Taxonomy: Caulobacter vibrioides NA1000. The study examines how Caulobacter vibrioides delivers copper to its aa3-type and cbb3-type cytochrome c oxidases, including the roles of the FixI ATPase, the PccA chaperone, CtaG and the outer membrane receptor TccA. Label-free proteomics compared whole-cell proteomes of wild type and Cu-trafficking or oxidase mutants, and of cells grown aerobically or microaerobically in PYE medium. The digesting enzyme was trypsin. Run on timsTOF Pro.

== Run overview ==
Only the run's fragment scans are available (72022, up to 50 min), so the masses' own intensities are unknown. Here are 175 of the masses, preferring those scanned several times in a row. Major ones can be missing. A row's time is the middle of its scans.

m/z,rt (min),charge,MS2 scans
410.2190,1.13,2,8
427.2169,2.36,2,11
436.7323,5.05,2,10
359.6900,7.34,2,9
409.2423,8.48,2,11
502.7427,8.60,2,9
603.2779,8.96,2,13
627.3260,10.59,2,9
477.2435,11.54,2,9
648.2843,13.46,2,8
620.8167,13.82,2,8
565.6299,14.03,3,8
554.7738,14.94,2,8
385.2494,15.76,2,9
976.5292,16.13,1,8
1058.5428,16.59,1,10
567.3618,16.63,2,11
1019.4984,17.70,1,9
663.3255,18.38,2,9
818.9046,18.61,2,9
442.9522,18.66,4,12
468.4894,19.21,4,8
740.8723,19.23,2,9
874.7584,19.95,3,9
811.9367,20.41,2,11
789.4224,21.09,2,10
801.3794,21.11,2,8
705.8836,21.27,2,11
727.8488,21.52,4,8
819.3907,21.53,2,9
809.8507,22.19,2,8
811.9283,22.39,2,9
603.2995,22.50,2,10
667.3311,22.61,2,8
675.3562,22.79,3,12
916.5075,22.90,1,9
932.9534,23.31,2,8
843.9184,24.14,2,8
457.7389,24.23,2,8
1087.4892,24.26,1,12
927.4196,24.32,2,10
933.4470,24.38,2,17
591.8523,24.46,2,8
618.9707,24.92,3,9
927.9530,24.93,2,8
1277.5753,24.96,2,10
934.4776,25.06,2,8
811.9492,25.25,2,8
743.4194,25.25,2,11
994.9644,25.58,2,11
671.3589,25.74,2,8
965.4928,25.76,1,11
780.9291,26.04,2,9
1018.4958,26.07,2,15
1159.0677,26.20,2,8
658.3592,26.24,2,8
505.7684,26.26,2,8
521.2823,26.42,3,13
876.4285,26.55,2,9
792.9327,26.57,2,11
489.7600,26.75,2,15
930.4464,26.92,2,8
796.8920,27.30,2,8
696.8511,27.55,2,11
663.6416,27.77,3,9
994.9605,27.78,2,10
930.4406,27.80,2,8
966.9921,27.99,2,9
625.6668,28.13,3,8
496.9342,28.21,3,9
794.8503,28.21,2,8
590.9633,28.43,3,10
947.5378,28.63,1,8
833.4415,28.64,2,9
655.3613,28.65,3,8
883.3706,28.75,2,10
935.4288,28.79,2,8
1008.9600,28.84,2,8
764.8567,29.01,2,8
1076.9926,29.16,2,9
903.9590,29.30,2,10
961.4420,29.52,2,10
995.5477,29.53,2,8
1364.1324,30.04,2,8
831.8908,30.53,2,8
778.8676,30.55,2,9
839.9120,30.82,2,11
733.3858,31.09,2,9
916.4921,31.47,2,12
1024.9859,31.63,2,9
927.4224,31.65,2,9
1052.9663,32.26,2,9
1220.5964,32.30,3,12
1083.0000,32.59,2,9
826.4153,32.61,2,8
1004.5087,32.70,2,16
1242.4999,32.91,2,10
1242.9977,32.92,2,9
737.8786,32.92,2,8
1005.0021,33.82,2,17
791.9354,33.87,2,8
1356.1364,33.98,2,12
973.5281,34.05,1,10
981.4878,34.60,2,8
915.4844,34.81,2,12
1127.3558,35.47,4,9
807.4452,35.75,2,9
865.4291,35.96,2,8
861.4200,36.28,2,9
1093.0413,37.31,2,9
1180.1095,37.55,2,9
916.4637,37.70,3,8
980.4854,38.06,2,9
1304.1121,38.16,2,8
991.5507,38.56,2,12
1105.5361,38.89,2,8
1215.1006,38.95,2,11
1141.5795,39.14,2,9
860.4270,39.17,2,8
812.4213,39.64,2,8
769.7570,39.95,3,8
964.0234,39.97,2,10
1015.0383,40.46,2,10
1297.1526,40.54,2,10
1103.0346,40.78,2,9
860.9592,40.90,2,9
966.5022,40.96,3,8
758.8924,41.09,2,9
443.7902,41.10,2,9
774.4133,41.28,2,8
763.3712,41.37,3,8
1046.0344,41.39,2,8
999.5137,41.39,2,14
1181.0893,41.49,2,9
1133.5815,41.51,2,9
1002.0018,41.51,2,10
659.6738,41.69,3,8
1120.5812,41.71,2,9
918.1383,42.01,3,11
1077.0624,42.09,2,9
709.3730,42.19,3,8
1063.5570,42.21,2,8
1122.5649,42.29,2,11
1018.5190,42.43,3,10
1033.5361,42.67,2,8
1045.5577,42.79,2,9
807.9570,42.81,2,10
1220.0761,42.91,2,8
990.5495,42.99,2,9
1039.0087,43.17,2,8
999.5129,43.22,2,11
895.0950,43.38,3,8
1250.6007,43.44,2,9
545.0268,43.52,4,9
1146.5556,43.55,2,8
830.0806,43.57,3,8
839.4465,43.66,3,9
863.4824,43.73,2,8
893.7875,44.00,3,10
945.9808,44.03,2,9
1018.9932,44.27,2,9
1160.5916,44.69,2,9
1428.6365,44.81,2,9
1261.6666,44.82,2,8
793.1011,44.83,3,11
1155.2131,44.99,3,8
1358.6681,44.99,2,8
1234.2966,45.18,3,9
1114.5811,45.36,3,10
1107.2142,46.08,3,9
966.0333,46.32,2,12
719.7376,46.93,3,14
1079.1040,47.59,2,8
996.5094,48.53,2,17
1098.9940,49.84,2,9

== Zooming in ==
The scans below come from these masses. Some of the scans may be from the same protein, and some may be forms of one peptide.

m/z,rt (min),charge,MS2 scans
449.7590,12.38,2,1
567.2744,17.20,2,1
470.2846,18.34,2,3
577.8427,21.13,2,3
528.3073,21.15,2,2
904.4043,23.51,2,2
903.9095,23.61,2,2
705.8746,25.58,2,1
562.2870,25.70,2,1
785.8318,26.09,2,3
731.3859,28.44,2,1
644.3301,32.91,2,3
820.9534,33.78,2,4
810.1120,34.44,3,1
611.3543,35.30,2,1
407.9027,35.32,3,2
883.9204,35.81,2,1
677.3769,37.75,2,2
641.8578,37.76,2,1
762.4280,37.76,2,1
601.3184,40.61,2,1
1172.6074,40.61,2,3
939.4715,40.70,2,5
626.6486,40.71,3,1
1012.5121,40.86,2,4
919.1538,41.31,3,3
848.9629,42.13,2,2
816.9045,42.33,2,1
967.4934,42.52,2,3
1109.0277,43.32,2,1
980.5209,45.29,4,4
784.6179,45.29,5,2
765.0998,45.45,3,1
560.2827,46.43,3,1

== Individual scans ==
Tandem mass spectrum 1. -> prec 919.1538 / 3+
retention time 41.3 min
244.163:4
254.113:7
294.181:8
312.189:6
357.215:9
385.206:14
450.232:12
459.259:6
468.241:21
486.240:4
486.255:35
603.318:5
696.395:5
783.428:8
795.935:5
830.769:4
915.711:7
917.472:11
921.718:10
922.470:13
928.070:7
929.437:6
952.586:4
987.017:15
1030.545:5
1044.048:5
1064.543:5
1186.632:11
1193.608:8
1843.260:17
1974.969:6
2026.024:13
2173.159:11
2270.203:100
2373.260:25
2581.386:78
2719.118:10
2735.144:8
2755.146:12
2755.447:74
Matched peaks: 244.163 [y2], 987.017 [y18++], 1030.545 [y19++], 2173.159 [y20], 2270.203 [y21], 2581.386 [y24], 385.206 [b4], 486.255 [b5], 696.395 [b7], 783.428 [b8], 254.113 [b3-H2O], 468.241 [b5-H2O], 922.470 [b18-H2O++], 357.215 [a4], 2755.447 [p]
Proposed sequence: SSPITPLSPGC[Carbamidomethyl]VMLPARPEPLPVDPK - 90%

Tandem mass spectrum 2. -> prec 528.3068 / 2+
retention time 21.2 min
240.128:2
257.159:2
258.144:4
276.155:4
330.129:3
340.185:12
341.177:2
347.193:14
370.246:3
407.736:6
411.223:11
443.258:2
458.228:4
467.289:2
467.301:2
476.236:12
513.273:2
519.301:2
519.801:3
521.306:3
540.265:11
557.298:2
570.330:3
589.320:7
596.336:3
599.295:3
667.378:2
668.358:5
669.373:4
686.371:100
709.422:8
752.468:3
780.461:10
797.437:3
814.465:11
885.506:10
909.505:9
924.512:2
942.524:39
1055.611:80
Matched peaks: 276.155 [y2], 347.193 [y3], 476.236 [y4], 589.320 [y5], 686.371 [y6], 814.465 [y7], 407.736 [y7++], 885.506 [y8], 443.258 [y8++], 942.524 [y9], 370.246 [b4], 467.301 [b5], 709.422 [b7], 780.461 [b8], 909.505 [b9], 258.144 [y2-H2O], 458.228 [y4-H2O], 668.358 [y6-H2O], 797.437 [y7-NH3], 924.512 [y9-H2O], 752.468 [a8], 519.301 [p-H2O++], 519.801 [p-NH3++], 1055.611 [p], 257.159 [int GAK], 330.129 [int EAE], 340.185 [int PLE], 411.223 [int PLEA], 540.265 [int PLEAE]
Proposed sequence: LGAKPLEAEK - 99%

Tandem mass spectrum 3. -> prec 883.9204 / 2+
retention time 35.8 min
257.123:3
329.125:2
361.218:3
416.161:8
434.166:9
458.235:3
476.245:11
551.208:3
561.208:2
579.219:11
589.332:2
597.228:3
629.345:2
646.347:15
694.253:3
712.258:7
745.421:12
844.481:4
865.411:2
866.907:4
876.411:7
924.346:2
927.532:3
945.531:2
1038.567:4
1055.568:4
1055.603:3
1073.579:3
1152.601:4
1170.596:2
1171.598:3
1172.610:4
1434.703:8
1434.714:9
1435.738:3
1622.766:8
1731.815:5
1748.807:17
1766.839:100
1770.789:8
Matched peaks: 361.218 [y3], 476.245 [y4], 589.332 [y5], 646.347 [y6], 745.421 [y7], 844.481 [y8], 927.532 [y9], 1055.568 [y10], 1170.596 [y11], 1434.714 [y13], 1622.766 [y15], 434.166 [b5], 597.228 [b6], 712.258 [b7], 458.235 [y4-H2O], 1038.567 [y10-NH3], 1152.601 [y11-H2O], 416.161 [b5-H2O], 579.219 [b6-H2O], 694.253 [b7-H2O], 1171.598 [y11 13C], 1172.610 [y11 13C2]
Proposed sequence: SGGMTYDQT[Dehydrated]VVGLDVSR - 70% or SGGMTYD[Dehydrated]QTVVGLDVSR - 10%
The doubt is over which residue is modified.

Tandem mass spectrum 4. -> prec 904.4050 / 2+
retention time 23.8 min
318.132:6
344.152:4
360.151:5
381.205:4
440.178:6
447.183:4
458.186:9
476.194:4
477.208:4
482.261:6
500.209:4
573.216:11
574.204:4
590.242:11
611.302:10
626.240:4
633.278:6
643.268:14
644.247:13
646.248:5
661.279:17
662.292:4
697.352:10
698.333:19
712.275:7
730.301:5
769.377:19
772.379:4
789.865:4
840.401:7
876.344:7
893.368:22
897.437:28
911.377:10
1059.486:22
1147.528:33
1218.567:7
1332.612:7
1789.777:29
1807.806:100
Matched peaks: 482.261 [y4], 611.302 [y5], 698.333 [y6], 769.377 [y7], 840.401 [y8], 897.437 [y9], 1147.528 [y11], 1218.567 [y12], 1332.612 [y13], 318.132 [b3], 476.194 [b5], 590.242 [b6], 661.279 [b7], 911.377 [b9], 458.186 [b5-H2O], 573.216 [b6-NH3], 643.268 [b7-H2O], 644.247 [b7-NH3], 730.301 [b8-H2O], 893.368 [b9-H2O], 1807.806 [p], 360.151 [int SSAN]
Proposed sequence: TESSANASYGAASQ[Deamidated]TSFK - 98%

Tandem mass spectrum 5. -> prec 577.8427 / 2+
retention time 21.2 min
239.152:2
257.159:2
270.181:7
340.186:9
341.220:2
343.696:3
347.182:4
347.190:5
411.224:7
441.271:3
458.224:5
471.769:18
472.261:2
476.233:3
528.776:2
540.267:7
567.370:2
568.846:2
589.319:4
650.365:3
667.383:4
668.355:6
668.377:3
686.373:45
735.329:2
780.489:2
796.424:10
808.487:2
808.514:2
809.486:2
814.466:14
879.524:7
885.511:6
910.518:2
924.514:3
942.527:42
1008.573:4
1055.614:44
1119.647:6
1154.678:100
Relative to scan 2, the neutral mass is about 99.07 Da heavier. The peaks in common include that scan's y3, y4, y5, y6, y7, y8 and y9. Moved by the same mass: scan 2's b7 to 808.487 (b8 here), b8 to 879.524 (b9 here), b9 to 1008.573 (b10 here).
Matched peaks: 347.190 [y3], 476.233 [y4], 589.319 [y5], 686.373 [y6], 343.696 [y6++], 814.466 [y7], 885.511 [y8], 942.527 [y9], 471.769 [y9++], 1055.614 [y10], 270.181 [b3], 341.220 [b4], 808.487 [b8], 879.524 [b9], 1008.573 [b10], 458.224 [y4-H2O], 668.355 [y6-H2O], 924.514 [y9-H2O], 568.846 [p-H2O++], 1154.678 [p], 257.159 [int GAK], 340.186 [int PLE], 411.224 [int PLEA], 540.267 [int PLEAE]
Proposed sequence: VLGAKPLEAEK - 99%

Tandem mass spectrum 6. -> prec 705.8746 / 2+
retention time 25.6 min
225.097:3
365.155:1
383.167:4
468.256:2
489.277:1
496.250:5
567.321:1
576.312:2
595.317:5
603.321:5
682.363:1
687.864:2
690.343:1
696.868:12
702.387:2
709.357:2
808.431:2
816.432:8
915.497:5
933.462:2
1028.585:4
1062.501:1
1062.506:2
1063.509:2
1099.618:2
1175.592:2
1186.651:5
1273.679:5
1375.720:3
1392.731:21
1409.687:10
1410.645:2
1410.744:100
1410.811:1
Matched peaks: 489.277 [y5], 603.321 [y6], 702.387 [y7], 816.432 [y8], 915.497 [y9], 1028.585 [y10], 1099.618 [y11], 1186.651 [y12], 1273.679 [y13], 225.097 [b2], 383.167 [b4], 496.250 [b5], 595.317 [b6], 709.357 [b7], 808.431 [b8], 365.155 [b4-H2O], 468.256 [a5], 567.321 [a6], 696.868 [p-H2O++], 1410.744 [p]
Proposed sequence: HSSALVNVNGSIGR - 99%

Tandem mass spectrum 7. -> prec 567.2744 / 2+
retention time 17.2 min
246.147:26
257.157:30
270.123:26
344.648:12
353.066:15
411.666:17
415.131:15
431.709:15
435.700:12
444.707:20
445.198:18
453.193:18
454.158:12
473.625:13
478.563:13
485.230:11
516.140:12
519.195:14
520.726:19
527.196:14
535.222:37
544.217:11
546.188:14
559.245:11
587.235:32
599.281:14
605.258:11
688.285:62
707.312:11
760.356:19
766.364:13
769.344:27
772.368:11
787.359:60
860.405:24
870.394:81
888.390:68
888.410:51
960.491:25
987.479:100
Matched peaks: 246.147 [y2], 587.235 [b5], 688.285 [b6], 344.648 [b6++], 787.359 [b7], 888.410 [b8], 444.707 [b8++], 987.479 [b9], 769.344 [b7-H2O], 870.394 [b8-H2O], 435.700 [b8-H2O++], 485.230 [b9-H2O++], 559.245 [a5]
Proposed sequence: ERDGETVTVQ - 98%

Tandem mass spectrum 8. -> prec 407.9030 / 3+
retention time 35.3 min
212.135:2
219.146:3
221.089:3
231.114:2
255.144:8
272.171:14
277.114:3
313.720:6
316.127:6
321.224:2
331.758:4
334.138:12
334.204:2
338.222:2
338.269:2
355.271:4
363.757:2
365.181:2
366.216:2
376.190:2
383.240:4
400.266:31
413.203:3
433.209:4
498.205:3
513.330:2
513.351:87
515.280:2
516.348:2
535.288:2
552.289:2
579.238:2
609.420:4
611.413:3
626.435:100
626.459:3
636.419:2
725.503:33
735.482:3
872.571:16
Matched peaks: 272.171 [y2], 400.266 [y3], 513.351 [y4], 626.435 [y5], 313.720 [y5++], 725.503 [y6], 872.571 [y7], 221.089 [b2], 255.144 [y2-NH3], 383.240 [y3-NH3], 316.127 [int GEF-H2O], 334.138 [int GEF], 355.271 [int LLK], 433.209 [int GEFV]
Proposed sequence: YGEFVLLKPR - 99%

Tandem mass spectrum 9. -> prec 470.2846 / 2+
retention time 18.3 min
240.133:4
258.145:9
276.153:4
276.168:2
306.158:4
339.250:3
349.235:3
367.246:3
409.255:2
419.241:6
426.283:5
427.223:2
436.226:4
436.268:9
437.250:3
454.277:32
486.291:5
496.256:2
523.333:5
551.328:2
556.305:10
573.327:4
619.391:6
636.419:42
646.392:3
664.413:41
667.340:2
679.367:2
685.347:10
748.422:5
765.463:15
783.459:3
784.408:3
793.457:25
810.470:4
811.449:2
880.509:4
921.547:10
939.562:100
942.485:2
Matched peaks: 276.153 [y2], 486.291 [y4], 573.327 [y5], 783.459 [y7], 367.246 [b3], 454.277 [b4], 551.328 [b5], 276.168 [b5++], 664.413 [b6], 793.457 [b7], 258.145 [y2-H2O], 556.305 [y5-NH3], 349.235 [b3-H2O], 436.268 [b4-H2O], 437.250 [b4-NH3], 339.250 [a3], 426.283 [a4], 523.333 [a5], 636.419 [a6], 765.463 [a7], 939.562 [p]
Proposed sequence: RPLSPIEK - 99%

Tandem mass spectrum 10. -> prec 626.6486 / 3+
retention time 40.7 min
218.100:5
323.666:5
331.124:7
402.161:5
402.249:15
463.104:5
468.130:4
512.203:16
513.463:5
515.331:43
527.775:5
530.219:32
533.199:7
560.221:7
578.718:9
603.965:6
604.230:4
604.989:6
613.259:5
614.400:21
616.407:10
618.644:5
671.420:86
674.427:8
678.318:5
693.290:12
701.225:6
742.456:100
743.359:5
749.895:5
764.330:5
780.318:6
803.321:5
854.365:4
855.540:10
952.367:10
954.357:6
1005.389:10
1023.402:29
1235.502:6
Matched peaks: 402.249 [y3], 515.331 [y4], 614.400 [y5], 671.420 [y6], 742.456 [y7], 855.540 [y8], 331.124 [b4], 402.161 [b5], 530.219 [b6], 693.290 [b7], 952.367 [b10], 1023.402 [b11], 512.203 [b6-H2O], 1005.389 [b11-H2O]
Proposed sequence: DGASAQYGSDAIAGVINLR - 99%

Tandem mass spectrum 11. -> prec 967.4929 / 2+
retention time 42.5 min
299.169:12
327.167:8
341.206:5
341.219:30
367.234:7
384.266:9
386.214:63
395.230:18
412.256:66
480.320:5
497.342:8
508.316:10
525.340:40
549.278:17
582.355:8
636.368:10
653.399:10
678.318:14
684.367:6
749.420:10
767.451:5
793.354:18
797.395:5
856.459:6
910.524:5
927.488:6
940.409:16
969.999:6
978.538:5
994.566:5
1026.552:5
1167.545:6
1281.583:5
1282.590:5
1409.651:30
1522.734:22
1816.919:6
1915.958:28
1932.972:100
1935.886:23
Matched peaks: 386.214 [y3], 549.278 [y4], 678.318 [y5], 793.354 [y6], 940.409 [y7], 1167.545 [y9], 1281.583 [y10], 1409.651 [y12], 1522.734 [y13], 797.395 [y14++], 341.219 [b3], 412.256 [b4], 525.340 [b5], 582.355 [b6], 653.399 [b7], 767.451 [b8], 994.566 [b10], 395.230 [b4-NH3], 508.316 [b5-NH3], 636.368 [b7-NH3], 749.420 [b8-H2O], 497.342 [a5], 299.169 [int NLA], 1282.590 [y10 13C]
Proposed sequence: LNLAIGANNLFDEYPNR - 98%

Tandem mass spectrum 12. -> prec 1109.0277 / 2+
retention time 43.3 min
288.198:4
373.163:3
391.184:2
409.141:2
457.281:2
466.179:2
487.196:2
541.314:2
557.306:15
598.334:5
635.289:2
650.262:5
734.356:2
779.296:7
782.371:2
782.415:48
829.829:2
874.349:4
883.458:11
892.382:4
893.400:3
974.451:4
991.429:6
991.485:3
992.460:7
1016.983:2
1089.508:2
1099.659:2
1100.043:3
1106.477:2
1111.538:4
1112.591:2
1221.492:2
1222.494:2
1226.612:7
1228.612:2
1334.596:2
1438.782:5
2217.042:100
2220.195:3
Matched peaks: 288.198 [y2], 557.306 [y5], 782.415 [y7], 883.458 [y8], 1226.612 [y11], 1438.782 [y13], 487.196 [b4], 650.262 [b5], 779.296 [b6], 892.382 [b7], 1106.477 [b9], 1221.492 [b10], 1334.596 [b11], 1100.043 [p-H2O++], 2217.042 [p], 1222.494 [b10 13C]
Proposed sequence: GQWDYELVDDLTPQPGDIR - 99%

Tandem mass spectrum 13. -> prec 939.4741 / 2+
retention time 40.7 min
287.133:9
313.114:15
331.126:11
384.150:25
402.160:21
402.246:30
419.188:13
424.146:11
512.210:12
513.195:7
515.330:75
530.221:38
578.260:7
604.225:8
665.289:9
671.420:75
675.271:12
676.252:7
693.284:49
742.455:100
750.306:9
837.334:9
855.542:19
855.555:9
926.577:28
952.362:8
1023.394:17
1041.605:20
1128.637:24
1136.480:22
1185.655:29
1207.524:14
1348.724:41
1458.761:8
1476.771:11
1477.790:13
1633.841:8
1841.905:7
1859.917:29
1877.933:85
Same neutral mass as scan 10, at another charge and at about the same time. The peaks in common include that scan's b7, b10, b11, y3, y4, y6, y7 and y8.
Matched peaks: 402.246 [y3], 515.330 [y4], 671.420 [y6], 742.455 [y7], 855.542 [y8], 926.577 [y9], 1041.605 [y10], 1128.637 [y11], 1185.655 [y12], 1348.724 [y13], 1476.771 [y14], 331.126 [b4], 402.160 [b5], 530.221 [b6], 693.284 [b7], 750.306 [b8], 837.334 [b9], 952.362 [b10], 1023.394 [b11], 1136.480 [b12], 1207.524 [b13], 1458.761 [y14-H2O], 313.114 [b4-H2O], 384.150 [b5-H2O], 512.210 [b6-H2O], 513.195 [b6-NH3], 675.271 [b7-H2O], 676.252 [b7-NH3], 665.289 [a7], 1877.933 [p], 287.133 [int SAQ]
Proposed sequence: DGASAQYGSDAIAGVINLR - 99%

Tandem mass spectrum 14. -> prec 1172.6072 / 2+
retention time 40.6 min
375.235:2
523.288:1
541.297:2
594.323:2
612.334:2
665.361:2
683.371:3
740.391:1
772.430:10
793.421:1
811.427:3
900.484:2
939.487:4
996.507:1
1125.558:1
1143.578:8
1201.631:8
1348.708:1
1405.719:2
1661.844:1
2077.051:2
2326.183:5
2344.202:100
Matched peaks: 375.235 [y3], 772.430 [y7], 900.484 [y8], 1201.631 [y11], 1348.708 [y12], 1405.719 [y13], 1661.844 [y16], 2077.051 [y21], 541.297 [b6], 612.334 [b7], 683.371 [b8], 740.391 [b9], 811.427 [b10], 939.487 [b11], 996.507 [b12], 1143.578 [b13], 523.288 [b6-H2O], 594.323 [b7-H2O], 665.361 [b8-H2O], 793.421 [b10-H2O], 1125.558 [b13-H2O], 2344.202 [p]
Proposed sequence: GPITTAAAGAQGFPGFQPSNVLSR - 99%

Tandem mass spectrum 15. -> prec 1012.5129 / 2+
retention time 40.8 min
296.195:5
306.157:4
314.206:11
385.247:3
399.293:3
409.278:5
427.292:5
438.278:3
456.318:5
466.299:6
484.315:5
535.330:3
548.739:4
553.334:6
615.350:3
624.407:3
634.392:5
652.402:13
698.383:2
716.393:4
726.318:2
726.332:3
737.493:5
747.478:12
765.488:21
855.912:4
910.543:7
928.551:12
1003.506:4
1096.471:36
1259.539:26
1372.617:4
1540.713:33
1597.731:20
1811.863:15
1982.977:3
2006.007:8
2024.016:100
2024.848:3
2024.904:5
Matched peaks: 306.157 [y2], 726.318 [y6], 1096.471 [y10], 548.739 [y10++], 1259.539 [y11], 1372.617 [y12], 1540.713 [y14], 1597.731 [y15], 855.912 [y16++], 1811.863 [y17], 314.206 [b3], 427.292 [b4], 484.315 [b5], 652.402 [b7], 765.488 [b8], 928.551 [b9], 296.195 [b3-H2O], 409.278 [b4-H2O], 466.299 [b5-H2O], 634.392 [b7-H2O], 747.478 [b8-H2O], 910.543 [b9-H2O], 399.293 [a4], 456.318 [a5], 624.407 [a7], 737.493 [a8], 1003.506 [p-H2O++], 2024.016 [p]
Proposed sequence: LVTLGPAIYPTGDYAADMR - 99%

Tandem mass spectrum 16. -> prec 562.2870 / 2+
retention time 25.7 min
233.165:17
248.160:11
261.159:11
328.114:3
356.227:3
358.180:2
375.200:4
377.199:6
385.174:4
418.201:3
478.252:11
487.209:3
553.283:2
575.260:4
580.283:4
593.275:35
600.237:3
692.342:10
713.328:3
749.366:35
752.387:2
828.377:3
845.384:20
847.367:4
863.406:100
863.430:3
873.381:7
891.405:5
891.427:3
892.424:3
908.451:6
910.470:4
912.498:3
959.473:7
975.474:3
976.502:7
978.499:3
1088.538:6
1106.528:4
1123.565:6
Matched peaks: 248.160 [y2], 377.199 [y3], 478.252 [y4], 593.275 [y5], 692.342 [y6], 749.366 [y7], 863.406 [y8], 261.159 [b2], 375.200 [b3], 575.260 [y5-H2O], 959.473 [y9-NH3], 233.165 [a2], 553.283 [p-H2O++], 1123.565 [p]
Proposed sequence: FLNGVDTETK - 99%

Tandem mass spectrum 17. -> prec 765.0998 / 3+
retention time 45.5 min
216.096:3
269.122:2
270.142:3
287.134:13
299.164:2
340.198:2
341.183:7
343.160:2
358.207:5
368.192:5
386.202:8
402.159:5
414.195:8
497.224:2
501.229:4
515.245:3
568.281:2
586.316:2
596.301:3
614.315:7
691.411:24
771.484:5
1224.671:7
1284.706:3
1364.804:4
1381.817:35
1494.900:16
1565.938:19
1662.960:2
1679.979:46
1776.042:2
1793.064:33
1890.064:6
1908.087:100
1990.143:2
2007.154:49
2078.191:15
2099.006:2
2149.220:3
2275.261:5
Matched peaks: 771.484 [y6], 1381.817 [y12], 691.411 [y12++], 1494.900 [y13], 1565.938 [y14], 1679.979 [y15], 1793.064 [y16], 1908.087 [y17], 2007.154 [y18], 2078.191 [y19], 2149.220 [y20], 216.096 [b3], 287.134 [b4], 386.202 [b5], 501.229 [b6], 614.315 [b7], 1662.960 [y15-NH3], 1776.042 [y16-NH3], 1890.064 [y17-H2O], 1990.143 [y18-NH3], 269.122 [b4-H2O], 368.192 [b5-H2O], 596.301 [b7-H2O], 358.207 [a5], 586.316 [a7], 343.160 [int DLN], 414.195 [int DLNA]
Proposed sequence: GSAAVDLNAIPTIALDRVEVLR - 90%

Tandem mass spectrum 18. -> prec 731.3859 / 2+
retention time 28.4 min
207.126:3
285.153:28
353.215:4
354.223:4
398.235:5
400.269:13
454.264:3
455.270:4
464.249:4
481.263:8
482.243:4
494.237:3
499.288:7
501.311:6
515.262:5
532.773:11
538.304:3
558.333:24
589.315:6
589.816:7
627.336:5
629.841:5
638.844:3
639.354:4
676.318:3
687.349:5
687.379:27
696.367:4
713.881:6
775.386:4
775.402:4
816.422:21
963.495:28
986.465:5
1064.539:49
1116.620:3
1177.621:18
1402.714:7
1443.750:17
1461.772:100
Matched peaks: 400.269 [y3], 501.311 [y4], 558.333 [y5], 687.379 [y6], 816.422 [y7], 963.495 [y8], 482.243 [y8++], 1064.539 [y9], 532.773 [y9++], 1177.621 [y10], 589.315 [y10++], 638.844 [y11++], 285.153 [b3], 398.235 [b4], 499.288 [b5], 775.402 [b7], 629.841 [y11-H2O++], 687.349 [y12-NH3++], 1461.772 [p], 589.816 [y10++ 13C]
Proposed sequence: ANVLTFEEGTPKR - 99%

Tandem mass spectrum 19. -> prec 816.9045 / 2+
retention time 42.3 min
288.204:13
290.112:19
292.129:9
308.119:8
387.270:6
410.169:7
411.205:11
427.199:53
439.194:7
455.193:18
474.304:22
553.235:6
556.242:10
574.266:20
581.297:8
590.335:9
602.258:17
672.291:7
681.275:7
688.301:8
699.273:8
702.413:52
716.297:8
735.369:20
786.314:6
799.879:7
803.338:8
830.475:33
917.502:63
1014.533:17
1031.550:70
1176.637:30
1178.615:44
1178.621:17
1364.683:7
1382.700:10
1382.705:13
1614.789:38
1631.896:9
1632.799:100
Matched peaks: 288.204 [y2], 387.270 [y3], 474.304 [y4], 702.413 [y6], 830.475 [y7], 917.502 [y8], 1031.550 [y9], 1178.615 [y10], 1382.705 [y12], 735.369 [y13++], 308.119 [b3], 455.193 [b4], 602.258 [b5], 716.297 [b6], 803.338 [b7], 1014.533 [y9-NH3], 581.297 [y10-NH3++], 1364.683 [y12-H2O], 290.112 [b3-H2O], 699.273 [b6-NH3], 786.314 [b7-NH3], 427.199 [a4], 574.266 [a5], 1632.799 [p], 292.129 [int SGF], 439.194 [int SGFF]
Proposed sequence: YSGFFNSQLDSVLR - 99%

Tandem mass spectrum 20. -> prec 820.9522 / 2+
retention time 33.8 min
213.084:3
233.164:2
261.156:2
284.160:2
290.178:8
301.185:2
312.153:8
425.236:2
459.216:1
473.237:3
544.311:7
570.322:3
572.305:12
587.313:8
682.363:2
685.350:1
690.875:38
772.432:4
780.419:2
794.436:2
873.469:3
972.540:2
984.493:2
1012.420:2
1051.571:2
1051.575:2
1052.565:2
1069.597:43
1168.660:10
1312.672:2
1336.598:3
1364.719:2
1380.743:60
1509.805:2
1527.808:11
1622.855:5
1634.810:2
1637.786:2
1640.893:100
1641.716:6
Matched peaks: none made
Proposed sequence: no reliable match

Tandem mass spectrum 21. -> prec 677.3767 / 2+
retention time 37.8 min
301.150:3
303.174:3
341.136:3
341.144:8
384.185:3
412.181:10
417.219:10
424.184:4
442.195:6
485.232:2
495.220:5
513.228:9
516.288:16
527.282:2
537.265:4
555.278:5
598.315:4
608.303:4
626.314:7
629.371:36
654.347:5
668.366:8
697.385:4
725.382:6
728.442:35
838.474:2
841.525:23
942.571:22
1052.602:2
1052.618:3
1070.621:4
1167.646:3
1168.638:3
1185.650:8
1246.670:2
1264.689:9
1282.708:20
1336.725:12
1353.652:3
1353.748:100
Matched peaks: 303.174 [y3], 417.219 [y4], 516.288 [y5], 629.371 [y6], 728.442 [y7], 841.525 [y8], 942.571 [y9], 1070.621 [y10], 1185.650 [y11], 1282.708 [y12], 412.181 [b4], 513.228 [b5], 626.314 [b6], 725.382 [b7], 1052.618 [y10-H2O], 1167.646 [y11-H2O], 1168.638 [y11-NH3], 1264.689 [y12-H2O], 495.220 [b5-H2O], 608.303 [b6-H2O], 384.185 [a4], 485.232 [a5], 598.315 [a6], 697.385 [a7], 668.366 [p-H2O++], 1353.748 [p], 341.144 [int PDQ], 442.195 [int PDQT], 555.278 [int PDQTL], 654.347 [int PDQTLV]
Proposed sequence: APDQTLVLVNGAR - 99%

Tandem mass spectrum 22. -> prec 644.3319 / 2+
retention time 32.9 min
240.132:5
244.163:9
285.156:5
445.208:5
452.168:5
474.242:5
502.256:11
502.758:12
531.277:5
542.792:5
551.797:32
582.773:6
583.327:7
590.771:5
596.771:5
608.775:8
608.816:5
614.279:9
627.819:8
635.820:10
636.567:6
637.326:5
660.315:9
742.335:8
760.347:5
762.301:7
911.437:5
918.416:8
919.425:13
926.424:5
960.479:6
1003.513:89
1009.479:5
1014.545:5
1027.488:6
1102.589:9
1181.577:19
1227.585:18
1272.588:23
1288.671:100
Matched peaks: none made
Proposed sequence: unidentified

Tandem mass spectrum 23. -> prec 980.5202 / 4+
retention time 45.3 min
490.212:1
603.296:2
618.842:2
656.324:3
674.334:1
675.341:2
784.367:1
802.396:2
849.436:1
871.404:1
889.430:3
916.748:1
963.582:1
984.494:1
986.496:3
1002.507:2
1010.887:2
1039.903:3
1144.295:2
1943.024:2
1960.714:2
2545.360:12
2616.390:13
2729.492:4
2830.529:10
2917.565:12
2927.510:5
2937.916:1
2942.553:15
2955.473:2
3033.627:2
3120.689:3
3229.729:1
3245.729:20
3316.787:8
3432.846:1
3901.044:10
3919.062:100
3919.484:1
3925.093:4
Matched peaks: 963.582 [y8], 618.842 [y11++], 2545.360 [y23], 2616.390 [y24], 2729.492 [y25], 2830.529 [y26], 2917.565 [y27], 1010.887 [y28+++], 1039.903 [y29+++], 3245.729 [y30], 3316.787 [y31], 490.212 [b5], 603.296 [b6], 674.334 [b7], 802.396 [b8], 889.430 [b9], 1002.507 [b10], 656.324 [b7-H2O], 871.404 [b9-H2O], 984.494 [b10-H2O], 3919.062 [p]
Proposed sequence: TGTTELAQSLSTLAPSINFPRPAITDGTDHIRPATLR - 90%

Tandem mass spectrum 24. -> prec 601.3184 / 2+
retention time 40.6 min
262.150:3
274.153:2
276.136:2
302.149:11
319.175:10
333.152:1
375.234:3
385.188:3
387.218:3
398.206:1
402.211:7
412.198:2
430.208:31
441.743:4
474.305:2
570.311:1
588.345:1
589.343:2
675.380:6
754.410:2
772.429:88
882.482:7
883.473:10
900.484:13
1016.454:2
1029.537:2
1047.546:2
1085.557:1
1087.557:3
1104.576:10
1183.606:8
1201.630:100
Relative to scan 14, the neutral mass is about 1142.58 Da lighter. Shared peaks include scan 14's y3, y7 and y8.
Matched peaks: 262.150 [y2], 375.234 [y3], 474.305 [y4], 588.345 [y5], 675.380 [y6], 772.429 [y7], 900.484 [y8], 1047.546 [y9], 1104.576 [y10], 302.149 [b3], 430.208 [b4], 754.410 [y7-H2O], 882.482 [y8-H2O], 441.743 [y8-H2O++], 1029.537 [y9-H2O], 1087.557 [y10-NH3], 412.198 [b4-H2O], 274.153 [a3], 402.211 [a4], 1201.630 [p], 276.136 [int FQ], 333.152 [int GFQ]
Proposed sequence: PGFQPSNVLSR - 99%

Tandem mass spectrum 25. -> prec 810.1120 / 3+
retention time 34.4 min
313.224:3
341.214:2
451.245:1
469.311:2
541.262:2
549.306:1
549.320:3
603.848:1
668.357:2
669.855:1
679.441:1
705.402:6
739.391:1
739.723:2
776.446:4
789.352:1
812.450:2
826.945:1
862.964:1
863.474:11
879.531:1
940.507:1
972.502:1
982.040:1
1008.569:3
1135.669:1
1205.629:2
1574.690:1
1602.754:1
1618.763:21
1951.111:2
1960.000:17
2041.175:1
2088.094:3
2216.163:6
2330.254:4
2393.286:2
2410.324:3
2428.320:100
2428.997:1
Against scan 5, this peptide measures about 1273.64 Da heavier. Recurring here: that scan's b4, b9 and b10. Shifted by that mass: that scan's y6 to 1960.000 (y18 here), y7 to 2088.094 (y19 here), y9 to 2216.163 (y21 here).
Matched peaks: 549.320 [y4], 705.402 [y6], 776.446 [y7], 863.474 [y8], 1205.629 [y11], 1960.000 [y18], 2088.094 [y19], 2216.163 [y21], 739.391 [y21+++], 341.214 [b4], 469.311 [b5], 679.441 [b7], 879.531 [b9], 1008.569 [b10], 669.855 [b13++], 826.945 [b16++], 940.507 [b19++], 603.848 [b12-NH3++], 313.224 [a4], 2428.320 [p], 668.357 [int PLEAEK], 739.723 [y21+++ 13C]
Proposed sequence: VLGAKPLEAEKSDNLSAGVVFQR - 99%

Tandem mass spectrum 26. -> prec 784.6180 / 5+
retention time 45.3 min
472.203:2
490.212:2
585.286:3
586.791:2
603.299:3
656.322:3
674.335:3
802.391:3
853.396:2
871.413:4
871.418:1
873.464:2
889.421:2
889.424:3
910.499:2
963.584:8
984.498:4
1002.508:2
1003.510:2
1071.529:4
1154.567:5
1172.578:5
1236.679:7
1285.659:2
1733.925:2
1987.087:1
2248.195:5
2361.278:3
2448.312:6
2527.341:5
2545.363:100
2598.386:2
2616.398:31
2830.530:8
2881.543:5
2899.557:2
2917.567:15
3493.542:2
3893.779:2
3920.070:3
Same neutral mass as scan 23, in a different charge state and at about the same time. Recurring here: scan 23's b8, b9, b10, y8, y23, y24, y26 and y27.
Matched peaks: 963.584 [y8], 1236.679 [y11], 1733.925 [y16], 1987.087 [y18], 2248.195 [y20], 2361.278 [y21], 2448.312 [y22], 2545.363 [y23], 2616.398 [y24], 910.499 [y25+++], 2830.530 [y26], 2917.567 [y27], 490.212 [b5], 603.299 [b6], 674.335 [b7], 802.391 [b8], 889.424 [b9], 1002.508 [b10], 2527.341 [y23-H2O], 2598.386 [y24-H2O], 2899.557 [y27-H2O], 472.203 [b5-H2O], 585.286 [b6-H2O], 656.322 [b7-H2O], 871.418 [b9-H2O], 984.498 [b10-H2O], 1071.529 [b11-H2O], 1172.578 [b12-H2O], 1285.659 [b13-H2O]
Proposed sequence: TGTTELAQSLSTLAPSINFPRPAITDGTDHIRPATLR - 90%

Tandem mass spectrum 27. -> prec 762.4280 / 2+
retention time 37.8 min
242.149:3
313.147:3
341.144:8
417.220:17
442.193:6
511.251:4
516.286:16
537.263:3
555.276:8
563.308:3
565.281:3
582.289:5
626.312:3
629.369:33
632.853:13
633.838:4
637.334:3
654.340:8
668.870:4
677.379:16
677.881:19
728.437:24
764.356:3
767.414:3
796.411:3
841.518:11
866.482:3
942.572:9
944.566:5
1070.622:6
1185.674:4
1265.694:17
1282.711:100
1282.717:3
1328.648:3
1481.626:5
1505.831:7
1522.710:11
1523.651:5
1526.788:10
Compared with scan 21, the neutral mass is about 170.10 Da heavier. Shared peaks include that scan's y5, y6, y7, y8, y9, y10, y11 and y12. Moved by the same mass: scan 21's b4 to 582.289 (b6 here), b6 to 796.411 (b8 here).
Matched peaks: 417.220 [y4], 516.286 [y5], 629.369 [y6], 728.437 [y7], 841.518 [y8], 942.572 [y9], 1070.622 [y10], 1185.674 [y11], 1282.711 [y12], 677.379 [y13++], 242.149 [b3], 582.289 [b6], 796.411 [b8], 1265.694 [y12-NH3], 632.853 [y12-H2O++], 668.870 [y13-NH3++], 341.144 [int PDQ], 442.193 [int PDQT], 555.276 [int PDQTL], 654.340 [int PDQTLV], 677.881 [y13++ 13C]
Proposed sequence: GLAPDQTLVLVNGAR - 99%

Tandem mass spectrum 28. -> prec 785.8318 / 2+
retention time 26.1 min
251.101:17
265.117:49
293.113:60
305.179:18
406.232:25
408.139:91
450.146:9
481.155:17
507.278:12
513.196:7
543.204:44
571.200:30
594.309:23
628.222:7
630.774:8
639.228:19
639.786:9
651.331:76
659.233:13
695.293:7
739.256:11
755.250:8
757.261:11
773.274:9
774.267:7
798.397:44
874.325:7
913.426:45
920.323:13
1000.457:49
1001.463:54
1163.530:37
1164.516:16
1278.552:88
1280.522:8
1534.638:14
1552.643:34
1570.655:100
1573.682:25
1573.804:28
Matched peaks: 305.179 [y3], 406.232 [y4], 507.278 [y5], 594.309 [y6], 651.331 [y7], 798.397 [y8], 913.426 [y9], 1000.457 [y10], 1163.530 [y11], 1278.552 [y12], 639.786 [y12++], 293.113 [b2], 408.139 [b3], 571.200 [b4], 773.274 [b6], 920.323 [b7], 630.774 [y12-H2O++], 695.293 [y13-H2O++], 755.250 [b6-H2O], 265.117 [a2], 1570.655 [p], 251.101 [int YS], 481.155 [int DYSD], 513.196 [int YSDF], 1001.463 [y10 13C]
Proposed sequence: YEDYSDFGSTTTGK - 99%

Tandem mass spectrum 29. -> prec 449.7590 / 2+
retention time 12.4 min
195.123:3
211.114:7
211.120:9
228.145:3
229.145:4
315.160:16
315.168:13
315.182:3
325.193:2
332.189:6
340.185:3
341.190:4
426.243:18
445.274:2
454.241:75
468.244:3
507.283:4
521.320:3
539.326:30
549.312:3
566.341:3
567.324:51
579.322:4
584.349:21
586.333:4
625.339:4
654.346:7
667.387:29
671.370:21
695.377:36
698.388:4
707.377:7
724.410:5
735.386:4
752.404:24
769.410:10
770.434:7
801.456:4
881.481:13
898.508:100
Matched peaks: 332.189 [y3], 445.274 [y4], 671.370 [y6], 228.145 [b2], 325.193 [b3], 454.241 [b4], 567.324 [b5], 695.377 [b6], 752.404 [b7], 315.168 [y3-NH3], 654.346 [y6-NH3], 211.120 [b2-NH3], 549.312 [b5-H2O], 735.386 [b7-NH3], 426.243 [a4], 539.326 [a5], 667.387 [a6], 724.410 [a7], 898.508 [p], 340.185 [int PEL], 468.244 [int PELQ]
Proposed sequence: ARPELQGK - 99%

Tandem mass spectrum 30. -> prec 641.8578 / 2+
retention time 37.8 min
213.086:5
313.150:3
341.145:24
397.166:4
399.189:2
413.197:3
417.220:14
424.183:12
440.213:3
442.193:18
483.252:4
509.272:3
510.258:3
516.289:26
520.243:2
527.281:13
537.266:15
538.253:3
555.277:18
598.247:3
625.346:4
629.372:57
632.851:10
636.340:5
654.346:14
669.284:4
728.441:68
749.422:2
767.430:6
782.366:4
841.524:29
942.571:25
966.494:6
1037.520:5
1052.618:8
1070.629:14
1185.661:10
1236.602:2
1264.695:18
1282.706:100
Compared with scan 21, the neutral mass is about 71.04 Da lighter. Shared peaks include that scan's y4, y5, y6, y7, y8, y9, y10 and y11. Moved by the same mass: that scan's b4 to 341.145 (b3 here), b5 to 442.193 (b4 here), b6 to 555.277 (b5 here), b7 to 654.346 (b6 here).
Matched peaks: 417.220 [y4], 516.289 [y5], 629.372 [y6], 728.441 [y7], 841.524 [y8], 942.571 [y9], 1070.629 [y10], 1185.661 [y11], 213.086 [b2], 341.145 [b3], 442.193 [b4], 555.277 [b5], 654.346 [b6], 767.430 [b7], 1052.618 [y10-H2O], 424.183 [b4-H2O], 537.266 [b5-H2O], 538.253 [b5-NH3], 636.340 [b6-H2O], 749.422 [b7-H2O], 313.150 [a3], 527.281 [a5], 632.851 [p-H2O++], 1282.706 [p]
Proposed sequence: PDQTLVLVNGAR - 99%

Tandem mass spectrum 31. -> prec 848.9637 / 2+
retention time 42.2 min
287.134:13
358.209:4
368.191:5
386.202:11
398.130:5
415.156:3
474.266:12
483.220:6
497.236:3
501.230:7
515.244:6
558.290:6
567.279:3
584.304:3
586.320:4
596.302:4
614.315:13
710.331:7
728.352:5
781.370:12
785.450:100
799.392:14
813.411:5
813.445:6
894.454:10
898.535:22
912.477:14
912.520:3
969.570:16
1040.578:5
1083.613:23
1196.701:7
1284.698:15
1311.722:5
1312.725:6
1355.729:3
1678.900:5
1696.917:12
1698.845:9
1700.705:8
Relative to scan 17, this peptide measures about 596.36 Da lighter. The peaks in common include scan 17's b4, b5, b6 and b7. Shifted by that mass: that scan's y12 to 785.450 (y7 here), y13 to 898.535 (y8 here), y14 to 969.570 (y9 here), y15 to 1083.613 (y10 here), y16 to 1196.701 (y11 here).
Matched peaks: 474.266 [y4], 785.450 [y7], 898.535 [y8], 969.570 [y9], 1083.613 [y10], 1196.701 [y11], 1311.722 [y12], 287.134 [b4], 386.202 [b5], 501.230 [b6], 614.315 [b7], 728.352 [b8], 799.392 [b9], 912.477 [b10], 368.191 [b5-H2O], 483.220 [b6-H2O], 596.302 [b7-H2O], 358.209 [a5], 586.320 [a7], 1696.917 [p], 1312.725 [y12 13C]
Proposed sequence: GSAAVDLNAIPTIALDR - 99%
Likely also present: GNGDAPFQVAAIYTFK (2+), giving 415.156 [b5], 558.290 [y4], 813.445 [y7], 912.520 [y8], 1040.578 [y9], 1284.698 [y11], 1355.729 [y12]

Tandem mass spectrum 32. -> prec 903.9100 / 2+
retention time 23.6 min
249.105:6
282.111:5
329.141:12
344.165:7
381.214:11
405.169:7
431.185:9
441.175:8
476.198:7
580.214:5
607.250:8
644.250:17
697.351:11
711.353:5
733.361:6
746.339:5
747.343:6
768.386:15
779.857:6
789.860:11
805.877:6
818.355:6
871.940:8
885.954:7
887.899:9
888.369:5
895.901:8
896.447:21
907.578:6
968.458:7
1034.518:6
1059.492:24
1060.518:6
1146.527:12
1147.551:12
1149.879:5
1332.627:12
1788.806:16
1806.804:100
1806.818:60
Against scan 4, this peptide measures about 0.99 Da lighter. Recurring here: that scan's b5. Moved by the same mass: that scan's y6 to 697.351, y7 to 768.386, y9 to 896.447, y11 to 1146.527.
Matched peaks: 381.214 [y3], 697.351 [y6], 768.386 [y7], 896.447 [y9], 1059.492 [y10], 1146.527 [y11], 405.169 [b4], 476.198 [b5], 779.857 [y16-H2O++], 644.250 [b7-NH3], 1806.804 [p]
Proposed sequence: TESSANASYGAASQTSFK - 90%

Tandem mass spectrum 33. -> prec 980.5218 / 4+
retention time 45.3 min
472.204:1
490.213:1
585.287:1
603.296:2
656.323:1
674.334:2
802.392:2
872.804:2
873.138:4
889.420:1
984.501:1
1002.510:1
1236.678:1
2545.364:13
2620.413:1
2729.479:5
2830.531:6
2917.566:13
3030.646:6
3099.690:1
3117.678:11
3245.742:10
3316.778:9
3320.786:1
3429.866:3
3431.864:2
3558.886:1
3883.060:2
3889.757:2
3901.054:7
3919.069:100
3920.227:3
The same neutral mass as scan 26, in a different charge state and at about the same time. The peaks in common include that scan's b7, b8, b9, b10, y11, y23, y26 and y27.
Matched peaks: 1236.678 [y11], 2545.364 [y23], 872.804 [y24+++], 2729.479 [y25], 2830.531 [y26], 2917.566 [y27], 3030.646 [y28], 3117.678 [y29], 3245.742 [y30], 3316.778 [y31], 3429.866 [y32], 3558.886 [y33], 490.213 [b5], 603.296 [b6], 674.334 [b7], 802.392 [b8], 889.420 [b9], 1002.510 [b10], 3099.690 [y29-H2O], 472.204 [b5-H2O], 585.287 [b6-H2O], 656.323 [b7-H2O], 984.501 [b10-H2O], 3919.069 [p], 873.138 [y24+++ 13C]
Proposed sequence: TGTTELAQSLSTLAPSINFPRPAITDGTDHIRPATLR - 90%

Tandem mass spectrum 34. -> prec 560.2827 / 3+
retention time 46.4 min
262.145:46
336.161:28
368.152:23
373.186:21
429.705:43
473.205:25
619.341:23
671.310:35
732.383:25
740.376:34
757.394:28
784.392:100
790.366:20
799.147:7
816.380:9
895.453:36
Matched peaks: 732.383 [y6], 895.453 [y7], 671.310 [b6], 336.161 [b6++], 784.392 [b7], 373.186 [y3-H2O]
Proposed sequence: DRDNIGLYLDLESR - 60%

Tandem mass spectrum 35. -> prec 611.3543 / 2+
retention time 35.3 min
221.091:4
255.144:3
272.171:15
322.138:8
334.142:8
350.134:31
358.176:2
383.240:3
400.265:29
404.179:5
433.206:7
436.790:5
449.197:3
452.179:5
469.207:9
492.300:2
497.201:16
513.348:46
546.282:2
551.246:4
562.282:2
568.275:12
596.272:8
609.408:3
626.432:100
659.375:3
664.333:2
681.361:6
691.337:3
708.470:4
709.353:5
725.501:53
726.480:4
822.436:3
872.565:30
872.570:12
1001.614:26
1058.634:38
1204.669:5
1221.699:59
The same neutral mass as scan 8, at another charge and at about the same time. Shared peaks include that scan's b2, y2, y3, y4, y5, y6 and y7.
Matched peaks: 272.171 [y2], 400.265 [y3], 513.348 [y4], 626.432 [y5], 725.501 [y6], 872.570 [y7], 436.790 [y7++], 1001.614 [y8], 1058.634 [y9], 221.091 [b2], 350.134 [b3], 497.201 [b4], 596.272 [b5], 709.353 [b6], 822.436 [b7], 255.144 [y2-NH3], 383.240 [y3-NH3], 609.408 [y5-NH3], 708.470 [y6-NH3], 492.300 [y8-H2O++], 691.337 [b6-H2O], 322.138 [a3], 469.207 [a4], 568.275 [a5], 681.361 [a6], 1221.699 [p], 433.206 [int GEFV]
Proposed sequence: YGEFVLLKPR - 99%

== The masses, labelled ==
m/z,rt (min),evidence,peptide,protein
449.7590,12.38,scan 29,ARPELQGK,rutB
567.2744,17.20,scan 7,ERDGETVTVQ,TonB-dependent outer membrane receptor (A0A0H3C848)
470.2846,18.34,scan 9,RPLSPIEK,thrB
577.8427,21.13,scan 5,VLGAKPLEAEK,TonB-dependent outer membrane receptor (A0A0H3C848)
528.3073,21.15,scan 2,LGAKPLEAEK,TonB-dependent outer membrane receptor (A0A0H3C848)
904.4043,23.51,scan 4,TESSANASYGAASQ[Deamidated]TSFK,TonB-dependent outer membrane receptor (A0A0H3C848)
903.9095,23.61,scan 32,TESSANASYGAASQTSFK,TonB-dependent outer membrane receptor (A0A0H3C848)
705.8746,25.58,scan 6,HSSALVNVNGSIGR,TonB-dependent outer membrane receptor (A0A0H3C848)
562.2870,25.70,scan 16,FLNGVDTETK,TonB-dependent outer membrane receptor (A0A0H3C848)
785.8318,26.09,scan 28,YEDYSDFGSTTTGK,TonB-dependent outer membrane receptor (A0A0H3C848)
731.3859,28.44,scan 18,ANVLTFEEGTPKR,TonB-dependent outer membrane receptor (A0A0H3C848)
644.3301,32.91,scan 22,unlabelled,-
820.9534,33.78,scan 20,unlabelled,-
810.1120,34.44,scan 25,VLGAKPLEAEKSDNLSAGVVFQR,TonB-dependent outer membrane receptor (A0A0H3C848)
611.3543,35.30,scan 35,YGEFVLLKPR,Cytochrome c-type biogenesis protein (A0A0H3CAV2)
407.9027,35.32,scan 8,YGEFVLLKPR,Cytochrome c-type biogenesis protein (A0A0H3CAV2)
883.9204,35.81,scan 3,SGGMTYDQT[Dehydrated]VVGLDVSR (site uncertain),TonB-dependent outer membrane receptor (A0A0H3C848)
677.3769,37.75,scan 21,APDQTLVLVNGAR,TonB-dependent outer membrane receptor (A0A0H3C848)
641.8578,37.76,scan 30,PDQTLVLVNGAR,TonB-dependent outer membrane receptor (A0A0H3C848)
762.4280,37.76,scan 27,GLAPDQTLVLVNGAR,TonB-dependent outer membrane receptor (A0A0H3C848)
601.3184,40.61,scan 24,PGFQPSNVLSR,TonB-dependent outer membrane receptor (A0A0H3C848)
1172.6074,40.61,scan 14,GPITTAAAGAQGFPGFQPSNVLSR,TonB-dependent outer membrane receptor (A0A0H3C848)
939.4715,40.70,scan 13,DGASAQYGSDAIAGVINLR,TonB-dependent outer membrane receptor (A0A0H3C848)
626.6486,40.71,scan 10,DGASAQYGSDAIAGVINLR,TonB-dependent outer membrane receptor (A0A0H3C848)
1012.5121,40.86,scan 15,LVTLGPAIYPTGDYAADMR,1-acyl-sn-glycerol-3-phosphate acyltransferase (A0A0H3C8N9)
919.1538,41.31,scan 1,SSPITPLSPGC[Carbamidomethyl]VMLPARPEPLPVDPK,rutB
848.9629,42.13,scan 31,GSAAVDLNAIPTIALDR,TonB-dependent outer membrane receptor (A0A0H3C848)
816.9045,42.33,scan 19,YSGFFNSQLDSVLR,rutB
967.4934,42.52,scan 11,LNLAIGANNLFDEYPNR,TonB-dependent outer membrane receptor (A0A0H3C848)
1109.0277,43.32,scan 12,GQWDYELVDDLTPQPGDIR,rutB
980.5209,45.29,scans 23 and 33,TGTTELAQSLSTLAPSINFPRPAITDGTDHIRPATLR,TonB-dependent outer membrane receptor (A0A0H3C848)
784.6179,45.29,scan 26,TGTTELAQSLSTLAPSINFPRPAITDGTDHIRPATLR,TonB-dependent outer membrane receptor (A0A0H3C848)
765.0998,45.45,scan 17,GSAAVDLNAIPTIALDRVEVLR,TonB-dependent outer membrane receptor (A0A0H3C848)
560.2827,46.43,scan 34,DRDNIGLYLDLESR (uncertain),"TonB-dependent outer membrane receptor (A0A0H3C848), if the peptide is right"

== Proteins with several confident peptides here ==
- Scans 1, 12, 19 and 29: 4 peptides of Ureidoacrylate amidohydrolase RutB (rutB, B8H1Q1). These scans cover residues 2-27, 111-118, 123-141 and 147-160 of its 238 residues.
- Scans 2, 3, 4, 5, 6, 7, 10, 11, 13, 14, 16, 17, 18, 21, 23, 24, 25, 26, 27, 28, 30, 31, 32 and 33: 20 peptides of TonB-dependent outer membrane receptor (CCNA_01738, A0A0H3C848). These scans cover residues 66-117, 119-173, 205-214, 358-392, 428-451, 478-491, 553-575, 627-636, 689-701 and 759-775 of its 809 residues. Scan 34 may belong here too.